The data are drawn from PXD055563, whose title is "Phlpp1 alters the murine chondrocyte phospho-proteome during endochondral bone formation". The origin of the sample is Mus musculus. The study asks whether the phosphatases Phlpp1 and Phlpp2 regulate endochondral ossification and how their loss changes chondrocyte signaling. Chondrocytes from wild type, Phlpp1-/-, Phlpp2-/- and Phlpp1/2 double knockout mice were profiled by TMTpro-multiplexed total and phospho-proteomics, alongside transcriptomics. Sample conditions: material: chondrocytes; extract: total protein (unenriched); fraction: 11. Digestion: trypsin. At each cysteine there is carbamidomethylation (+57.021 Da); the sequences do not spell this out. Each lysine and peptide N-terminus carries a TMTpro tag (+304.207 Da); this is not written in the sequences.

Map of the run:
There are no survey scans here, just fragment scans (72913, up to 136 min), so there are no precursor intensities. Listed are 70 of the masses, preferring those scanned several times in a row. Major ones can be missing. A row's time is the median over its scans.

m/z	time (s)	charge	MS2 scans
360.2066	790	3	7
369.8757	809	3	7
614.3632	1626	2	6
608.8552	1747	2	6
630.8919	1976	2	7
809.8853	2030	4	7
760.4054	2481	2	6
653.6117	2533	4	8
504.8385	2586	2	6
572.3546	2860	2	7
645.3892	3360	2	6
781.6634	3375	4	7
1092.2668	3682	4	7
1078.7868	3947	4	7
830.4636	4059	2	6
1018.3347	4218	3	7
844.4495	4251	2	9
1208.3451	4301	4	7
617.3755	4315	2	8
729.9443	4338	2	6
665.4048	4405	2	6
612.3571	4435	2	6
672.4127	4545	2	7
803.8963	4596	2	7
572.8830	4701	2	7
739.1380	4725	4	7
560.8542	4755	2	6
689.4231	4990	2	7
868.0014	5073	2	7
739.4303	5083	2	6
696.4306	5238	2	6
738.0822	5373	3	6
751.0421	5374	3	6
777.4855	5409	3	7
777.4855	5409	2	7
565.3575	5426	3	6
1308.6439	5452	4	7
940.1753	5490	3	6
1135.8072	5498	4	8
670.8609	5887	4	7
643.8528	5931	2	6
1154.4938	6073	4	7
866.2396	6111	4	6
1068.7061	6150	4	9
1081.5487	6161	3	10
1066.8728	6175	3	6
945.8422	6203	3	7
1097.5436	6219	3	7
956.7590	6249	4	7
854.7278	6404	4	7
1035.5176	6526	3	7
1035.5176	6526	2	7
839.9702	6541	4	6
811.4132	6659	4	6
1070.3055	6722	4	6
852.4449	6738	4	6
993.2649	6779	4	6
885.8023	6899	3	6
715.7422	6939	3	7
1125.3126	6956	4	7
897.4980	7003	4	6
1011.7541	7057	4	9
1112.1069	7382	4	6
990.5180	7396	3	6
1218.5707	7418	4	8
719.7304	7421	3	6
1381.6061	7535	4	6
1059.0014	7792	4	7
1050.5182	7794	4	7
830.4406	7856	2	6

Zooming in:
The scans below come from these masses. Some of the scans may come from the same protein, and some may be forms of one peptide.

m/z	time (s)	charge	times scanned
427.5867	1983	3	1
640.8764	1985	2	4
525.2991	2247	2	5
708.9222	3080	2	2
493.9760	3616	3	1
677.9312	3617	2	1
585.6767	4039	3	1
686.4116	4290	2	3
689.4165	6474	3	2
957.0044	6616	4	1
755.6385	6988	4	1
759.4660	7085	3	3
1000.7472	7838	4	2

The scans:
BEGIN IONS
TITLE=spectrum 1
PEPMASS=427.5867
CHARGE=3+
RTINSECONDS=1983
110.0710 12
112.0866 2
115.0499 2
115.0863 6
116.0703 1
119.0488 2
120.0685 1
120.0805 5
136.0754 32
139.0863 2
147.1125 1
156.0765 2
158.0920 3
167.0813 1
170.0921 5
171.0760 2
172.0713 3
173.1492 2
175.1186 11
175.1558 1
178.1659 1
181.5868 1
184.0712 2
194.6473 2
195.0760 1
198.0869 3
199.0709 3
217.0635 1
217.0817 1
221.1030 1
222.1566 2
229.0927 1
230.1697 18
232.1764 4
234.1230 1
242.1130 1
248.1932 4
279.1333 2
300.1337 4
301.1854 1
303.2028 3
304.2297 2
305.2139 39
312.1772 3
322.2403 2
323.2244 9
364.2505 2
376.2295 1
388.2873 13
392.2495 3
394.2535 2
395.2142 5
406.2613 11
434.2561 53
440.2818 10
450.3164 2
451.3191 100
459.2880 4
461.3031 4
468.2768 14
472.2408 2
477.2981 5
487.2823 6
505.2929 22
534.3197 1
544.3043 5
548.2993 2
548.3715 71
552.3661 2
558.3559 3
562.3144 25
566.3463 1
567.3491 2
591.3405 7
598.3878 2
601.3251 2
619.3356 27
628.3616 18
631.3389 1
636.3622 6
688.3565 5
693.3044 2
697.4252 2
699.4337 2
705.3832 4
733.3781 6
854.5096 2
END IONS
Annotated peaks: y1 at 451.32; y2 at 548.37; b1 at 434.26; cleaved tag at 305.21; b4 at 619.34; b3 at 562.31; b2 at 505.29; a1 at 406.26; a4 at 591.34; b5 at 733.38; b2-H2O at 487.28; a2 at 477.30; b3-H2O at 544.30; a5 at 705.38; internal-GN at 172.07; internal-GG at 115.05; b4-H2O at 601.33; internal-GGN at 229.09; a3 at 534.32
Candidate: EAGGNPK, probability 0.99

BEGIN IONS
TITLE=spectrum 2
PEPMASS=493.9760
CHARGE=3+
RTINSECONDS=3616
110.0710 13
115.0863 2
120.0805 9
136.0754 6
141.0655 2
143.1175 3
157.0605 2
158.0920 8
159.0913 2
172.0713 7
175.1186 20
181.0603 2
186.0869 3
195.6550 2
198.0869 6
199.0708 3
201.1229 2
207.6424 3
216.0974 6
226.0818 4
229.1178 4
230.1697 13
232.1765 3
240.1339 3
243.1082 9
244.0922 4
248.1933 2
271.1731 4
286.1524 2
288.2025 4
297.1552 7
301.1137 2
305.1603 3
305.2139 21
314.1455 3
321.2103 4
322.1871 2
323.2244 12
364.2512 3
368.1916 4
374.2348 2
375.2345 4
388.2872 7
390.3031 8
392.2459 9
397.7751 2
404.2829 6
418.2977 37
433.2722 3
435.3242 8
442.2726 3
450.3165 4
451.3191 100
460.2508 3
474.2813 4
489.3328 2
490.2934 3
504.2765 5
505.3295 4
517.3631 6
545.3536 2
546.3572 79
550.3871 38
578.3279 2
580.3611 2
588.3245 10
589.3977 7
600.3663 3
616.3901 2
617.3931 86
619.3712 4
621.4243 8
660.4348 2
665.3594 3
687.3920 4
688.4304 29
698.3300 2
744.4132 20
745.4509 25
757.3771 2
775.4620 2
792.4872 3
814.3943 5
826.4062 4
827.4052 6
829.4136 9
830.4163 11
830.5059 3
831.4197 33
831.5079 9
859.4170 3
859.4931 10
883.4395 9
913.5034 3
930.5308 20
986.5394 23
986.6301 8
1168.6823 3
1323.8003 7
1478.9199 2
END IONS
Annotated peaks: y1 at 451.32; b3 at 617.39; b2 at 546.36; y2 at 550.39; b1 at 418.30; b4 at 688.43; b5 at 745.45; cleaved tag at 305.21; b7 at 930.53; b6 at 859.49; internal-AGN at 243.11; a1 at 390.30; internal-NA-CO at 158.09; y3 at 621.42; internal-GN at 172.07; a3 at 589.40; internal-NA at 186.09; internal-AAGN at 314.15; b3-NH3 at 600.37; b7-NH3 at 913.50; y5 at 792.49; a4 at 660.43; y5-NH3 at 775.46
Candidate: LQAAGNAVK, probability 0.99

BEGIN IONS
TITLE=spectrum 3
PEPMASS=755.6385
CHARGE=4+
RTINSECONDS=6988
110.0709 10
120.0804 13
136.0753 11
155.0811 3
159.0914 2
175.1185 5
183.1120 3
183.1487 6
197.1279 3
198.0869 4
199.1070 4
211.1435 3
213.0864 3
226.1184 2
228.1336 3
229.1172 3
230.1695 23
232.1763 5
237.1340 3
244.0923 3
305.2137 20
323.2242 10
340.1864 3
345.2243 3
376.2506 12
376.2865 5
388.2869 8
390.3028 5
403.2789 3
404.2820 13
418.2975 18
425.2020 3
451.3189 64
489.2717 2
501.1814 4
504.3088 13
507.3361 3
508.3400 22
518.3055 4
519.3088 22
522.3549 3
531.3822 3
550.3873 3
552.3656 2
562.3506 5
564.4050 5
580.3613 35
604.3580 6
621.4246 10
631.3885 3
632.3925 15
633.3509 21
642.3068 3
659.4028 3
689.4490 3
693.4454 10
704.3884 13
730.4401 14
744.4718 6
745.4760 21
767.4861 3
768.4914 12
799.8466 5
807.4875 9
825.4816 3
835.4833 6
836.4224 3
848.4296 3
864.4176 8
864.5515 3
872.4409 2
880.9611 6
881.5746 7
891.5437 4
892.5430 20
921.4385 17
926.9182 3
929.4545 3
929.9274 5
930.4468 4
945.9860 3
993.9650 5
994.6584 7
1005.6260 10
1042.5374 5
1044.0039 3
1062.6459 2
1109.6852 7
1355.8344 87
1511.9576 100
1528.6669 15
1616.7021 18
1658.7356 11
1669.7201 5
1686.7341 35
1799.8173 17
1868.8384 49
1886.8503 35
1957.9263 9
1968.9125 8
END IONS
Annotated peaks: y1 at 451.32; b15-H2O at 1868.84; y2 at 580.36; b15 at 1886.85; b13 at 1686.73; b3 at 633.35; cleaved tag at 305.21; b6 at 921.44; b14 at 1799.82; b11 at 1528.67; b2 at 504.31; b4 at 704.39; b1 at 376.25; a13 at 1658.74; y3 at 693.45; y4 at 807.49; b5 at 864.42; b13-NH3 at 1669.72; y2-H2O at 562.35; a5 at 836.42
Candidate: AQEACGPLEMDSALSVVQNLEK with a sodium ion in place of a proton (+21.982 Da) (unlocalised), probability 0.90

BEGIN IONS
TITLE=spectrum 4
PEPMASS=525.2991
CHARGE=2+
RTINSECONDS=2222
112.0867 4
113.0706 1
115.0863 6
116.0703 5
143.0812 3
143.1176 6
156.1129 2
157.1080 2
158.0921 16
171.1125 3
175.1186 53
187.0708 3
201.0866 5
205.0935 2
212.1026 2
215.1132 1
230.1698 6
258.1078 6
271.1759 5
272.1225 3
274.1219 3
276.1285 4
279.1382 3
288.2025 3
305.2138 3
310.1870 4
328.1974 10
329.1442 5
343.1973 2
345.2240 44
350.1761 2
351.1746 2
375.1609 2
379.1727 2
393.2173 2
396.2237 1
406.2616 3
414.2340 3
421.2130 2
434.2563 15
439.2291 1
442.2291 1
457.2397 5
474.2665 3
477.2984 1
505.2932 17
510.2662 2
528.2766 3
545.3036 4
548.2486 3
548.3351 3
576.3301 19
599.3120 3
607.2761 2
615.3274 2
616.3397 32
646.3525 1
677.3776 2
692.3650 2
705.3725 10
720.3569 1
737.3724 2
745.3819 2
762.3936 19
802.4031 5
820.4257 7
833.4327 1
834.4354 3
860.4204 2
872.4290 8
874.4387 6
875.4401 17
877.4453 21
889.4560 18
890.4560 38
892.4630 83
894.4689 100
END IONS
Annotated peaks: y1 at 175.12; y3 at 345.22; y6 at 616.34; b5 at 762.39; b3 at 576.33; b2 at 505.29; y1-NH3 at 158.09; b1 at 434.26; y3-NH3 at 328.20; b4 at 705.37; internal-AEG at 258.11; internal-AAEG at 329.14; y2-NH3 at 271.18; y4-NH3 at 457.24; y5 at 545.30; immonium R-NH3 at 112.09; y5-NH3 at 528.28; a1 at 406.26; y4 at 474.27; y2 at 288.20; cleaved tag at 305.21; internal-AAE at 272.12; a3 at 548.34; y6-NH3 at 599.31; a4 at 677.38; y1-H2O at 157.11; a2 at 477.30
Candidate: EAAEGLR, probability 0.99

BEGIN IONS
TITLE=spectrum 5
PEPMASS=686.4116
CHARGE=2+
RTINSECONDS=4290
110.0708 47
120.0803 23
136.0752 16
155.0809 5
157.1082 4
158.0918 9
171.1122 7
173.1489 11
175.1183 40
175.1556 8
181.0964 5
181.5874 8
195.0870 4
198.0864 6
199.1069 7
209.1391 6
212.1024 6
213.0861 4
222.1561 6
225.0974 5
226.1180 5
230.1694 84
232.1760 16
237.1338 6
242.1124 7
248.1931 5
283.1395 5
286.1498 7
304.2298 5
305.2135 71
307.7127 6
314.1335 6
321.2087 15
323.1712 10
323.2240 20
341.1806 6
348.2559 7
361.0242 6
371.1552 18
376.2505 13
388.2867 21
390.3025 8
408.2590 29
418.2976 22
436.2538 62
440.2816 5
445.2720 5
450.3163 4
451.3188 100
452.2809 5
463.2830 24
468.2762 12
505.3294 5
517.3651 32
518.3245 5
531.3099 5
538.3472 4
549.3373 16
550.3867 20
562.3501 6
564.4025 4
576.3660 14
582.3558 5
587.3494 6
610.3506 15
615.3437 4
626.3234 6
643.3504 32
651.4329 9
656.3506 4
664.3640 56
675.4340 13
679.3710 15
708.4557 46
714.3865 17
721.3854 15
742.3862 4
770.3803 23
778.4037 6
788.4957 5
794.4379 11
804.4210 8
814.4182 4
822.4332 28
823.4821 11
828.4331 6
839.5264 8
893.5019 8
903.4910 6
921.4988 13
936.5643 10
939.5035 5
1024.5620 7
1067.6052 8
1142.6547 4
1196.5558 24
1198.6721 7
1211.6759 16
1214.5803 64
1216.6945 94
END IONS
Annotated peaks: y1 at 451.32; cleaved tag at 305.21; b1 at 436.25; b3 at 664.36; y4 at 708.46; a1 at 408.26; b5 at 822.43; y2 at 550.39; b2 at 549.34; b4 at 721.39; b6 at 921.50; y5 at 823.48; a5 at 794.44; y6 at 936.56; y3 at 651.43; b5-H2O at 804.42; a6 at 893.50; b6-H2O at 903.49
Candidate: MLDGTVK, probability 0.99

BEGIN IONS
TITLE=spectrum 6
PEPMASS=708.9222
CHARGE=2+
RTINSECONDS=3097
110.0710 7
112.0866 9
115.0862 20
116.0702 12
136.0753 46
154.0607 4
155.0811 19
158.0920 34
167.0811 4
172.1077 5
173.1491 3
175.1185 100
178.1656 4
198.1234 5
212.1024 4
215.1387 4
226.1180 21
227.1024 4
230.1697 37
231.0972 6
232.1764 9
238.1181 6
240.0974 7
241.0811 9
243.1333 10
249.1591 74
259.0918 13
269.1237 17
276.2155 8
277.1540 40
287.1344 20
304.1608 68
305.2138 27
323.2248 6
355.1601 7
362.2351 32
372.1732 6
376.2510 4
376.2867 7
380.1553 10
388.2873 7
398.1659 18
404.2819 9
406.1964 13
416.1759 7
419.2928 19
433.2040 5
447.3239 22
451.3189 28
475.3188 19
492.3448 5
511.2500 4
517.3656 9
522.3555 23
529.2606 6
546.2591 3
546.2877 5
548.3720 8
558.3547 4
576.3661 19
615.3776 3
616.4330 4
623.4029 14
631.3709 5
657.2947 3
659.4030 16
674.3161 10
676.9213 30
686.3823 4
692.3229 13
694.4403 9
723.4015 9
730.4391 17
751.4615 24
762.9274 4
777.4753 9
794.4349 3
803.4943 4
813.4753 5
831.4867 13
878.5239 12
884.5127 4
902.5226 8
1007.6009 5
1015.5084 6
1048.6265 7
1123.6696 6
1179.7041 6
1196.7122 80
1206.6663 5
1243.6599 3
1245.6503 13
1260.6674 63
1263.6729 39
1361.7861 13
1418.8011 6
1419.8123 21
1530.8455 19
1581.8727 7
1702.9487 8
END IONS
Annotated peaks: b1 at 362.24; prec-CH4SO++ at 676.92; y1 at 451.32; cleaved tag at 305.21; y2 at 522.36; a2 at 447.32; b2 at 475.32; b3 at 576.37; b5-CH4SO at 730.44; b4-CH4SO at 659.40; y3 at 623.40; b6-CH4SO at 831.49; y6-CH4SO at 878.52; y4 at 694.44; y5-CH4SO at 777.48; b4 at 723.40; b7-CH4SO at 902.52; a3 at 548.37; b3-H2O at 558.35; b5 at 794.43
Candidate: GITM(+15.99)ATAK, probability 0.90

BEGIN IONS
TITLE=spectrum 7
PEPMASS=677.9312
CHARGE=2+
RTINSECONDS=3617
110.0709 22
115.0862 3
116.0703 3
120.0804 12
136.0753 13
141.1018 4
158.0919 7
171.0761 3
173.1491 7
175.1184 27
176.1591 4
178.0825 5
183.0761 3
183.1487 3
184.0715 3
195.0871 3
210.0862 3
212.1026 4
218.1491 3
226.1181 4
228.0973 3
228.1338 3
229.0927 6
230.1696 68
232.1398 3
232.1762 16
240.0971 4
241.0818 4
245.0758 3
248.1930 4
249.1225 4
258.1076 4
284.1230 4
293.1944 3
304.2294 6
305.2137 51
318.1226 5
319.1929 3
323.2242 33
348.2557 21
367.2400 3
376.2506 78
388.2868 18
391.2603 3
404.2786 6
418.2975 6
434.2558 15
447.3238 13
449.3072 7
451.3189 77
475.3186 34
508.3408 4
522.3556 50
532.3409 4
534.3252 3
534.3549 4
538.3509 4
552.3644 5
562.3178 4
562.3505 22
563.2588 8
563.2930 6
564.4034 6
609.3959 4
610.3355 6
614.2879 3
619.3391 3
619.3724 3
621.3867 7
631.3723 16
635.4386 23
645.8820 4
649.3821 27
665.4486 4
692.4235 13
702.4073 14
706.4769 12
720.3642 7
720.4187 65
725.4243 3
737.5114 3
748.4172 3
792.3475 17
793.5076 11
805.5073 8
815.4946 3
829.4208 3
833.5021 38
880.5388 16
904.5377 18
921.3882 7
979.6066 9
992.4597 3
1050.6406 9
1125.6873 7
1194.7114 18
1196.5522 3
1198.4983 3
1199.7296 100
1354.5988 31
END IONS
Annotated peaks: b1 at 376.25; y1 at 451.32; b5 at 720.42; cleaved tag at 305.21; y2 at 522.36; b6 at 833.50; b2 at 475.32; b4 at 649.38; y3 at 635.44; b3 at 562.35; a1 at 348.26; b7 at 904.54; b4-H2O at 631.37; y6 at 880.54; b5-H2O at 702.41; a5 at 692.42; a2 at 447.32; y4 at 706.48; y5 at 793.51; y7 at 979.61; a6 at 805.51; a4 at 621.39; a3 at 534.35; b6-H2O at 815.49
Candidate: AVSSAIAK, probability 0.99

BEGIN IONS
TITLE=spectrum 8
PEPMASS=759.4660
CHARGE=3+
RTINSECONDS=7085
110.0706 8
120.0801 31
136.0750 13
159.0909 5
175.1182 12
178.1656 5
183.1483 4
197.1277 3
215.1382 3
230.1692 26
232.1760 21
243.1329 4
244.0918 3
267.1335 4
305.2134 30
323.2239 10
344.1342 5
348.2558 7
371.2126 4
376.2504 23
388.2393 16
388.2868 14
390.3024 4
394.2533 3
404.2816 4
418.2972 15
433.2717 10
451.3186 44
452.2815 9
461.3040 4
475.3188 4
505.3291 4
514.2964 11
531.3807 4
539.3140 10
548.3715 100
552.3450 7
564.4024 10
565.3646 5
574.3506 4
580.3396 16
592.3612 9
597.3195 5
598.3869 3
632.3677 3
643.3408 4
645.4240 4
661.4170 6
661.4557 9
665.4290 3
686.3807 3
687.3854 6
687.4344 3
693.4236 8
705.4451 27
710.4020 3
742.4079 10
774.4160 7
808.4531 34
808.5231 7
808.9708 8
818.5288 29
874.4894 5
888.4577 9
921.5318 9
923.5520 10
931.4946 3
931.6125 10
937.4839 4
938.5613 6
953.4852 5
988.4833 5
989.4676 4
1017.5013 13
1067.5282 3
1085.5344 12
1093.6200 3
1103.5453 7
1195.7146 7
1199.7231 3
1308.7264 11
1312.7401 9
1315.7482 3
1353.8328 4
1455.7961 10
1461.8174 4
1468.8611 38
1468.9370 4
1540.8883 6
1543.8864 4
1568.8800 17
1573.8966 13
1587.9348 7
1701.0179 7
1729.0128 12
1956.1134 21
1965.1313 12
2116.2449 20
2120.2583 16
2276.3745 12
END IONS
Annotated peaks: y2 at 548.37; y1 at 451.32; b8 at 1468.86; b5 at 808.45; immonium F at 120.08; cleaved tag at 305.21; b1 at 376.25; b3 at 580.34; prec at 2276.37; b10 at 1729.01; b2 at 433.27; y5 at 923.55; b6 at 921.53; y3 at 661.46; b4 at 693.42; a3 at 552.35; a1 at 348.26; y4 at 808.52; a10 at 1701.02; internal-DLK at 661.42; y7 at 1468.94; b7 at 1353.83; a4 at 665.43
Candidate: AGFLDLKDFLPK, probability 0.99

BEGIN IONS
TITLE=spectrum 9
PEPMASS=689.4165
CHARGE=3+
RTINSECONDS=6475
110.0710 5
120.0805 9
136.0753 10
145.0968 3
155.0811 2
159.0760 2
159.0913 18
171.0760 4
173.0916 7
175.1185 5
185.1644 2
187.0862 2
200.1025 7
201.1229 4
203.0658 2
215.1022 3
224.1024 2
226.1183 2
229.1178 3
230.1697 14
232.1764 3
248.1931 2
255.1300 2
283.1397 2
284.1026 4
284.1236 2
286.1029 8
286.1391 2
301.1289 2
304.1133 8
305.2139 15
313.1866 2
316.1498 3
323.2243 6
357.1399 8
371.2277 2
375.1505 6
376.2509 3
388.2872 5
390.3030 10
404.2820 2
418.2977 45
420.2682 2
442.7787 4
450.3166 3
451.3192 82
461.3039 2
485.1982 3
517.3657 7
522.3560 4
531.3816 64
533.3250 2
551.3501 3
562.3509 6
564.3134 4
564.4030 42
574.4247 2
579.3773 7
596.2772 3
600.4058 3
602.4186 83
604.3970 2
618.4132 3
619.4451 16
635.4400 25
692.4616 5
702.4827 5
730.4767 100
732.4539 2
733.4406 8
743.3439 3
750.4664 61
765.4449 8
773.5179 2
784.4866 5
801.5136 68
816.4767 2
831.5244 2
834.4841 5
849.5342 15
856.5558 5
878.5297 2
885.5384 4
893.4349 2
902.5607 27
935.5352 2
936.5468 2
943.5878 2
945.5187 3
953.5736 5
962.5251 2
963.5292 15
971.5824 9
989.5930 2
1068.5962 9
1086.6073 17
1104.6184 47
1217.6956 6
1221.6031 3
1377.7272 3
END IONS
Annotated peaks: b4 at 730.48; b3 at 602.42; y1 at 451.32; b5 at 801.51; b2 at 531.38; y4 at 750.47; b8 at 1104.62; b1 at 418.30; y2 at 564.40; b6 at 902.56; y3 at 635.44; b8-H2O at 1086.61; cleaved tag at 305.21; y5 at 849.53; a1 at 390.30; b7-H2O at 971.58; internal-TSD-H2O at 286.10; y4-NH3 at 733.44; internal-TSD at 304.11; internal-AQ at 200.10; internal-AT at 173.09; b9 at 1217.70; internal-ATSD at 375.15; b5-NH3 at 784.49; a4 at 702.48; internal-DL-CO at 201.12; b6-NH3 at 885.54; internal-SDL at 316.15; internal-AT-CO at 145.10; internal-DL at 229.12; y3-NH3 at 618.41; internal-VN(+0.98) at 215.10; a5 at 773.52; b7 at 989.59; internal-LAQ at 313.19; y4-H2O at 732.45; internal-AT-H2O at 155.08; a3 at 574.42; internal-SD at 203.07; internal-VN(+0.98)A at 286.14
Candidate: ILAQATSDLVN(+0.98)AIK, probability 0.99

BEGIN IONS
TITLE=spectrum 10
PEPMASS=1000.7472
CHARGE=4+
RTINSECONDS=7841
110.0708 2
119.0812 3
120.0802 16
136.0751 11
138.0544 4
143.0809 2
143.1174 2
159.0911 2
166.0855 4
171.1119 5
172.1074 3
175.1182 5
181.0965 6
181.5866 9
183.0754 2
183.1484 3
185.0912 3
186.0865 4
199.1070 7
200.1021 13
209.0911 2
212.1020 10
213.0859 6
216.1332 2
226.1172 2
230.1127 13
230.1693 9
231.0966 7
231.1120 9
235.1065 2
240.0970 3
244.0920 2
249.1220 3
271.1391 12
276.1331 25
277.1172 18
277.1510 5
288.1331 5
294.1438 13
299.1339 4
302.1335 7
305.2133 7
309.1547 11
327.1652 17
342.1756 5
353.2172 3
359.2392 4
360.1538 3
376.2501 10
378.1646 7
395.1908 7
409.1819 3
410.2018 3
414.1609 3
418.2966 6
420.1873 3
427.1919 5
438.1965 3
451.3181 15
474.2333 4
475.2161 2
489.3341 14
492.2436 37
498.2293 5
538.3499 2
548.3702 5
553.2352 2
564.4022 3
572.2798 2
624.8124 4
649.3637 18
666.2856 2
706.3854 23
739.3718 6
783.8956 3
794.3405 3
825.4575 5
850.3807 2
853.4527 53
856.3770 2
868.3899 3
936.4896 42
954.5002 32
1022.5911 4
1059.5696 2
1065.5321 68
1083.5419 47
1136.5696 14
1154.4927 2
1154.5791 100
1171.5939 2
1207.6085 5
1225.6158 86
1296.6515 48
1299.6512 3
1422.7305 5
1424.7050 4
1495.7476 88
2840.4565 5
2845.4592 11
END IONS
Annotated peaks: b8 at 1154.58; b12 at 1495.75; b9 at 1225.62; b7-H2O at 1065.53; b5 at 853.45; b10 at 1296.65; b7 at 1083.54; b6-H2O at 936.49; y4 at 492.24; b6 at 954.50; y2-H2O at 276.13; b4 at 706.39; y2-NH3 at 277.12; b3 at 649.36; internal-PTQ at 327.17; immonium F at 120.08; b8-H2O at 1136.57; b2 at 489.33; internal-TQ at 230.11; internal-AQ at 200.10; y2 at 294.14; internal-AAQ at 271.14; internal-PTQ-H2O at 309.15; immonium Y at 136.08; internal-PN at 212.10; b1 at 376.25; internal-FT-H2O at 231.11; y3 at 395.19; internal-PT at 199.11; cleaved tag at 305.21; y3-NH3 at 378.16; internal-TE at 231.10; internal-TEA at 302.13; internal-DP at 213.09; internal-PT-H2O at 181.10; internal-GL at 171.11; internal-AAAQ at 342.18; internal-PNSQ at 427.19; a5 at 825.46; b9-H2O at 1207.61; internal-YL at 277.15; internal-PNSQA at 498.23; y1 at 166.09; internal-PNS at 299.13; internal-GQ at 186.09; b11 at 1424.71; y4-H2O at 474.23; internal-FT at 249.12; internal-AQ-CO at 172.11; internal-DP-CO at 185.09; internal-SDPN at 414.16; y4-NH3 at 475.22; internal-GL-CO at 143.12; internal-AY at 235.11; internal-AA at 143.08
Candidate: ALCGFTEAAAQAAYLVGVSDPNSQAGQQGLVEPTQF, probability 0.90

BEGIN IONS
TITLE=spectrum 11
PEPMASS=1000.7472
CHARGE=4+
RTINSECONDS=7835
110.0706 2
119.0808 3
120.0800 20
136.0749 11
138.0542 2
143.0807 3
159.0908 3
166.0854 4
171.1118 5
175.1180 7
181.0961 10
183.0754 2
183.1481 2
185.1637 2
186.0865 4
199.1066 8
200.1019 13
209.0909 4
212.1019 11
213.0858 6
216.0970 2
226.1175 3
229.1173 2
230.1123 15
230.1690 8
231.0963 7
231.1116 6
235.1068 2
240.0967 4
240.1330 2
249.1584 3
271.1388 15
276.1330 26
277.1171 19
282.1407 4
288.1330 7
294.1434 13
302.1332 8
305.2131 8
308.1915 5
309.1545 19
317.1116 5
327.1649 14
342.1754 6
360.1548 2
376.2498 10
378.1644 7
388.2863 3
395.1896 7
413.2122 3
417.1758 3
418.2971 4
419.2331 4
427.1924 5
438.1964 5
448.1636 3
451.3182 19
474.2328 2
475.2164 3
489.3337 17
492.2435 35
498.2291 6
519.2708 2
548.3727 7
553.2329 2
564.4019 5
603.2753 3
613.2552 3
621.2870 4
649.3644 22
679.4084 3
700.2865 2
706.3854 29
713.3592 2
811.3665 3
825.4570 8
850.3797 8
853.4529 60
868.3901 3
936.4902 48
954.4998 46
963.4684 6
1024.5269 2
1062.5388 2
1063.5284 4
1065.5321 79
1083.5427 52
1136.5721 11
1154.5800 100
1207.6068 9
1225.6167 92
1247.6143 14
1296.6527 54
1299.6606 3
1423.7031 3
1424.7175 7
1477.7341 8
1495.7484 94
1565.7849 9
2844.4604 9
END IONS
The same precursor as scan 10 and at about the same time. Shared peaks include scan 10's b9, b10, b11, b12, y1, y2, y3 and y4.
Annotated peaks: b8 at 1154.58; b12 at 1495.75; b9 at 1225.62; b7-H2O at 1065.53; b5 at 853.45; b10 at 1296.65; b7 at 1083.54; b6-H2O at 936.49; b6 at 954.50; y4 at 492.24; b4 at 706.39; y2-H2O at 276.13; b3 at 649.36; immonium F at 120.08; y2-NH3 at 277.12; internal-PTQ-H2O at 309.15; b2 at 489.33; internal-AAQ at 271.14; internal-TQ at 230.11; internal-PTQ at 327.16; y2 at 294.14; internal-AQ at 200.10; b8-H2O at 1136.57; immonium Y at 136.07; internal-PN at 212.10; b1 at 376.25; internal-PT-H2O at 181.10; b9-H2O at 1207.61; b12-H2O at 1477.73; cleaved tag at 305.21; a5 at 825.46; internal-PT at 199.11; internal-TEA at 302.13; y3 at 395.19; b11 at 1424.72; y3-NH3 at 378.16; internal-TE at 231.10; internal-DP at 213.09; internal-AAAQ at 342.18; internal-PNSQA at 498.23; internal-PNSQ at 427.19; internal-GL at 171.11; internal-GQ at 186.09; y5 at 621.29; y1 at 166.09; y4-NH3 at 475.22; internal-AA at 143.08; y5-H2O at 603.28; y4-H2O at 474.23; internal-AY at 235.11; internal-VE at 229.12; internal-SQ at 216.10
Candidate: ALCGFTEAAAQAAYLVGVSDPNSQAGQQGLVEPTQF, probability 0.90

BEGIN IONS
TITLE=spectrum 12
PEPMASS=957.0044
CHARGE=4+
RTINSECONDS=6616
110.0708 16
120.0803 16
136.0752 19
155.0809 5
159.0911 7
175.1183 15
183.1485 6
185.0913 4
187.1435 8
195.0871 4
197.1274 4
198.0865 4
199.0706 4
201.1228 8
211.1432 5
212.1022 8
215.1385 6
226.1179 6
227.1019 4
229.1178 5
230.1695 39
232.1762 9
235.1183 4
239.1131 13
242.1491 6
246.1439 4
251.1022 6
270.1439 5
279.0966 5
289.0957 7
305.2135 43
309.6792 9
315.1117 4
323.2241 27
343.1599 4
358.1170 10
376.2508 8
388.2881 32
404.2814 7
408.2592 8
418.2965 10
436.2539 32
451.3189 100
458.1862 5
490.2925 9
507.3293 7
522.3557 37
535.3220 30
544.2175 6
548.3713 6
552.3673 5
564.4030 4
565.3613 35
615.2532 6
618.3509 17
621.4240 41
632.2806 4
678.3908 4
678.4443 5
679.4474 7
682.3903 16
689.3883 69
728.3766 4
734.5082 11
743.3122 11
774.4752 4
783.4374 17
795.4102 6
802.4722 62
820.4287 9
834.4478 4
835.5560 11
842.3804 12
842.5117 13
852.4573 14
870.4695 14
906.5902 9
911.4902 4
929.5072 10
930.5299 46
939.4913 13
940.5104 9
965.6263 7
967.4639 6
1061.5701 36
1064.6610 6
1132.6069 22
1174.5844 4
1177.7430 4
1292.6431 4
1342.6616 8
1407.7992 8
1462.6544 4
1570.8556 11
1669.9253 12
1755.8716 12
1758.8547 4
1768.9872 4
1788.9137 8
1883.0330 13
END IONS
Annotated peaks: y1 at 451.32; b4 at 689.39; b5 at 802.47; b6 at 930.53; cleaved tag at 305.21; y3 at 621.42; y2 at 522.36; b7 at 1061.57; b8 at 1132.61; b3 at 618.35; y5 at 835.56; y4 at 734.51; b2 at 490.29; y6 at 906.59; b1 at 376.25; y8 at 1064.66; internal-PGCTQA at 615.25; internal-PGCTQ at 544.22; internal-PGC at 315.11; a5 at 774.48; y9 at 1177.74; b9 at 1292.64
Candidate: ANQAIQMACQSLGEPGCTQAQVLSAATIVAK, probability 0.99

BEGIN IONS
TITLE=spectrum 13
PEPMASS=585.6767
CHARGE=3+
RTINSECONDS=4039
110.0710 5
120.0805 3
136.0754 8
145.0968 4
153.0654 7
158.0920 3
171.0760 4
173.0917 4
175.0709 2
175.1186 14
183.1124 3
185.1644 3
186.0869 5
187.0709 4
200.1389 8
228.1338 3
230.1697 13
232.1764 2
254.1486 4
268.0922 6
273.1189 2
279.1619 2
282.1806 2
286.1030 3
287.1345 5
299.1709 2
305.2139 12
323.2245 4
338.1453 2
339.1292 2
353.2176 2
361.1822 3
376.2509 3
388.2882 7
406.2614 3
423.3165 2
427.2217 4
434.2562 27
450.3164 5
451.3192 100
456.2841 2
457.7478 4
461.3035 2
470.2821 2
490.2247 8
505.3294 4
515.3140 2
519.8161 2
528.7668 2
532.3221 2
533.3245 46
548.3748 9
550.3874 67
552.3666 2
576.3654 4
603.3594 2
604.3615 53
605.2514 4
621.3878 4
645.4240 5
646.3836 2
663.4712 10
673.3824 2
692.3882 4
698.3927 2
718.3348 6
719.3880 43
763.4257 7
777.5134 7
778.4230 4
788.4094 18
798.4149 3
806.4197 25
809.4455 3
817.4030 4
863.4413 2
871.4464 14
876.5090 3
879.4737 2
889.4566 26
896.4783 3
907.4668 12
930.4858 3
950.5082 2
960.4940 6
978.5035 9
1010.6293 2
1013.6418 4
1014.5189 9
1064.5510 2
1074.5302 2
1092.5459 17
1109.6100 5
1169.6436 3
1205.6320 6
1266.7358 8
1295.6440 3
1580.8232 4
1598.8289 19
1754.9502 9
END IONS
Annotated peaks: y1 at 451.32; y2 at 550.39; b3 at 604.36; b2 at 533.32; b4 at 719.39; b1 at 434.26; b6-H2O at 889.46; b5 at 806.42; b5-H2O at 788.41; b8 at 1092.55; b6 at 907.47; cleaved tag at 305.21; y3 at 663.47; b7 at 978.50; internal-NL-CO at 200.14; y4 at 777.51; b7-H2O at 960.49; b9 at 1205.63; internal-AN at 186.09; internal-TAN at 287.13; a2 at 505.33; internal-TA at 173.09; internal-AN(+0.98) at 187.07; a3 at 576.37; a5 at 778.42; internal-TA-CO at 145.10; internal-NL at 228.13; a1 at 406.26; internal-AN-CO at 158.09; a6 at 879.47; a7 at 950.51; internal-ANL at 299.17; a8 at 1064.55; b2-H2O at 515.31; b8-H2O at 1074.53
Candidate: EVAN(+0.98)STANLVK, probability 0.99

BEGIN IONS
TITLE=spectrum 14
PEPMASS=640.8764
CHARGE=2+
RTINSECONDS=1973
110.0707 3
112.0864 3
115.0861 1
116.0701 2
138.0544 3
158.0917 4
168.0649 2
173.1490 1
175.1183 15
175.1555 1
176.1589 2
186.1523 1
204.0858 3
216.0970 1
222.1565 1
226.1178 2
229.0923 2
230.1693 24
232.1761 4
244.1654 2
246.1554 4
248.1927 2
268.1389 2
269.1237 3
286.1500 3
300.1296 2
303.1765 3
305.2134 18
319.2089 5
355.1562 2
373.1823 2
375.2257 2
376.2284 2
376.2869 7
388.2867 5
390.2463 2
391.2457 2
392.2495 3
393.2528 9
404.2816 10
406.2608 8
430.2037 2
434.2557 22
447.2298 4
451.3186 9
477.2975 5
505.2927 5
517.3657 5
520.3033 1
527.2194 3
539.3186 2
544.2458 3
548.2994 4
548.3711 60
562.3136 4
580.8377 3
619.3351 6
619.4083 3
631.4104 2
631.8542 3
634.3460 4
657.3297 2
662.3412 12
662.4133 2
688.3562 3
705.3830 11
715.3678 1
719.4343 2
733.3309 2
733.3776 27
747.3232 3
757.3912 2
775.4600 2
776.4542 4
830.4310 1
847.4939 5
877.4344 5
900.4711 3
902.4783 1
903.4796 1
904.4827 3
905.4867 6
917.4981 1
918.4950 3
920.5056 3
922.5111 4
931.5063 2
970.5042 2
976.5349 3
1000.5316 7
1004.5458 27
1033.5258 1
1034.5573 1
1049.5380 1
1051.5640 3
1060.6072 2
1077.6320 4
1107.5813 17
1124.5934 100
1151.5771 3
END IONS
Same neutral mass as scan 1, at another charge and at about the same time. Shared peaks include that scan's b1, b2, b3, b4, b5, y1 and y2.
Annotated peaks: y2 at 548.37; b5 at 733.38; b1 at 434.26; cleaved tag at 305.21; a5 at 705.38; y1 at 451.32; a1 at 406.26; b4 at 619.34; a2 at 477.30; y6 at 847.49; b2 at 505.29; b3 at 562.31; y5 at 776.45; internal-GNP at 269.12; y3 at 662.41; internal-AGGN at 300.13; internal-GGN at 229.09; y4 at 719.43; b5-H2O at 715.37; b6 at 830.43
Candidate: EAGGNPK, probability 0.99

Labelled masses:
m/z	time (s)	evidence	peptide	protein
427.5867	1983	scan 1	EAGGNPK	Tln1
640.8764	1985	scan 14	EAGGNPK	Tln1
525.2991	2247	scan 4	EAAEGLR	Tln1 (or a close relative)
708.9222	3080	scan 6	GITM(+15.99)ATAK	Tln1 (or a close relative)
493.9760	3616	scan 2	LQAAGNAVK	Tln1
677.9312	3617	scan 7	AVSSAIAK	Tln1
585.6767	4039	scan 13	EVAN(+0.98)STANLVK	Tln1 (or a close relative)
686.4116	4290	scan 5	MLDGTVK	Tln1
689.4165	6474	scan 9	ILAQATSDLVN(+0.98)AIK	Tln1
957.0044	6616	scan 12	ANQAIQMACQSLGEPGCTQAQVLSAATIVAK	Tln1
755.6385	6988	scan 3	AQEACGPLEMDSALSVVQNLEK plus a sodium ion in place of a proton (+21.982 Da), site not determined	Tln1
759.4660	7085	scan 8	AGFLDLKDFLPK	Tln1
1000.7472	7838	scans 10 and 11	ALCGFTEAAAQAAYLVGVSDPNSQAGQQGLVEPTQF	Tln1

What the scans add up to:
- Scans 1, 2, 3, 4, 5, 6, 7, 8, 9, 10, 11, 12, 13 and 14: 12 peptides of Talin-1 (Tln1, P26039). These scans cover residues 92-98, 257-268, 828-841, 892-898, 1041-1062, 1097-1104, 1432-1467, 1470-1500, 1531-1541, 1781-1787, 2181-2188 and 2456-2464 of its 2541 residues. 3 of the peptides could also come from a close relative.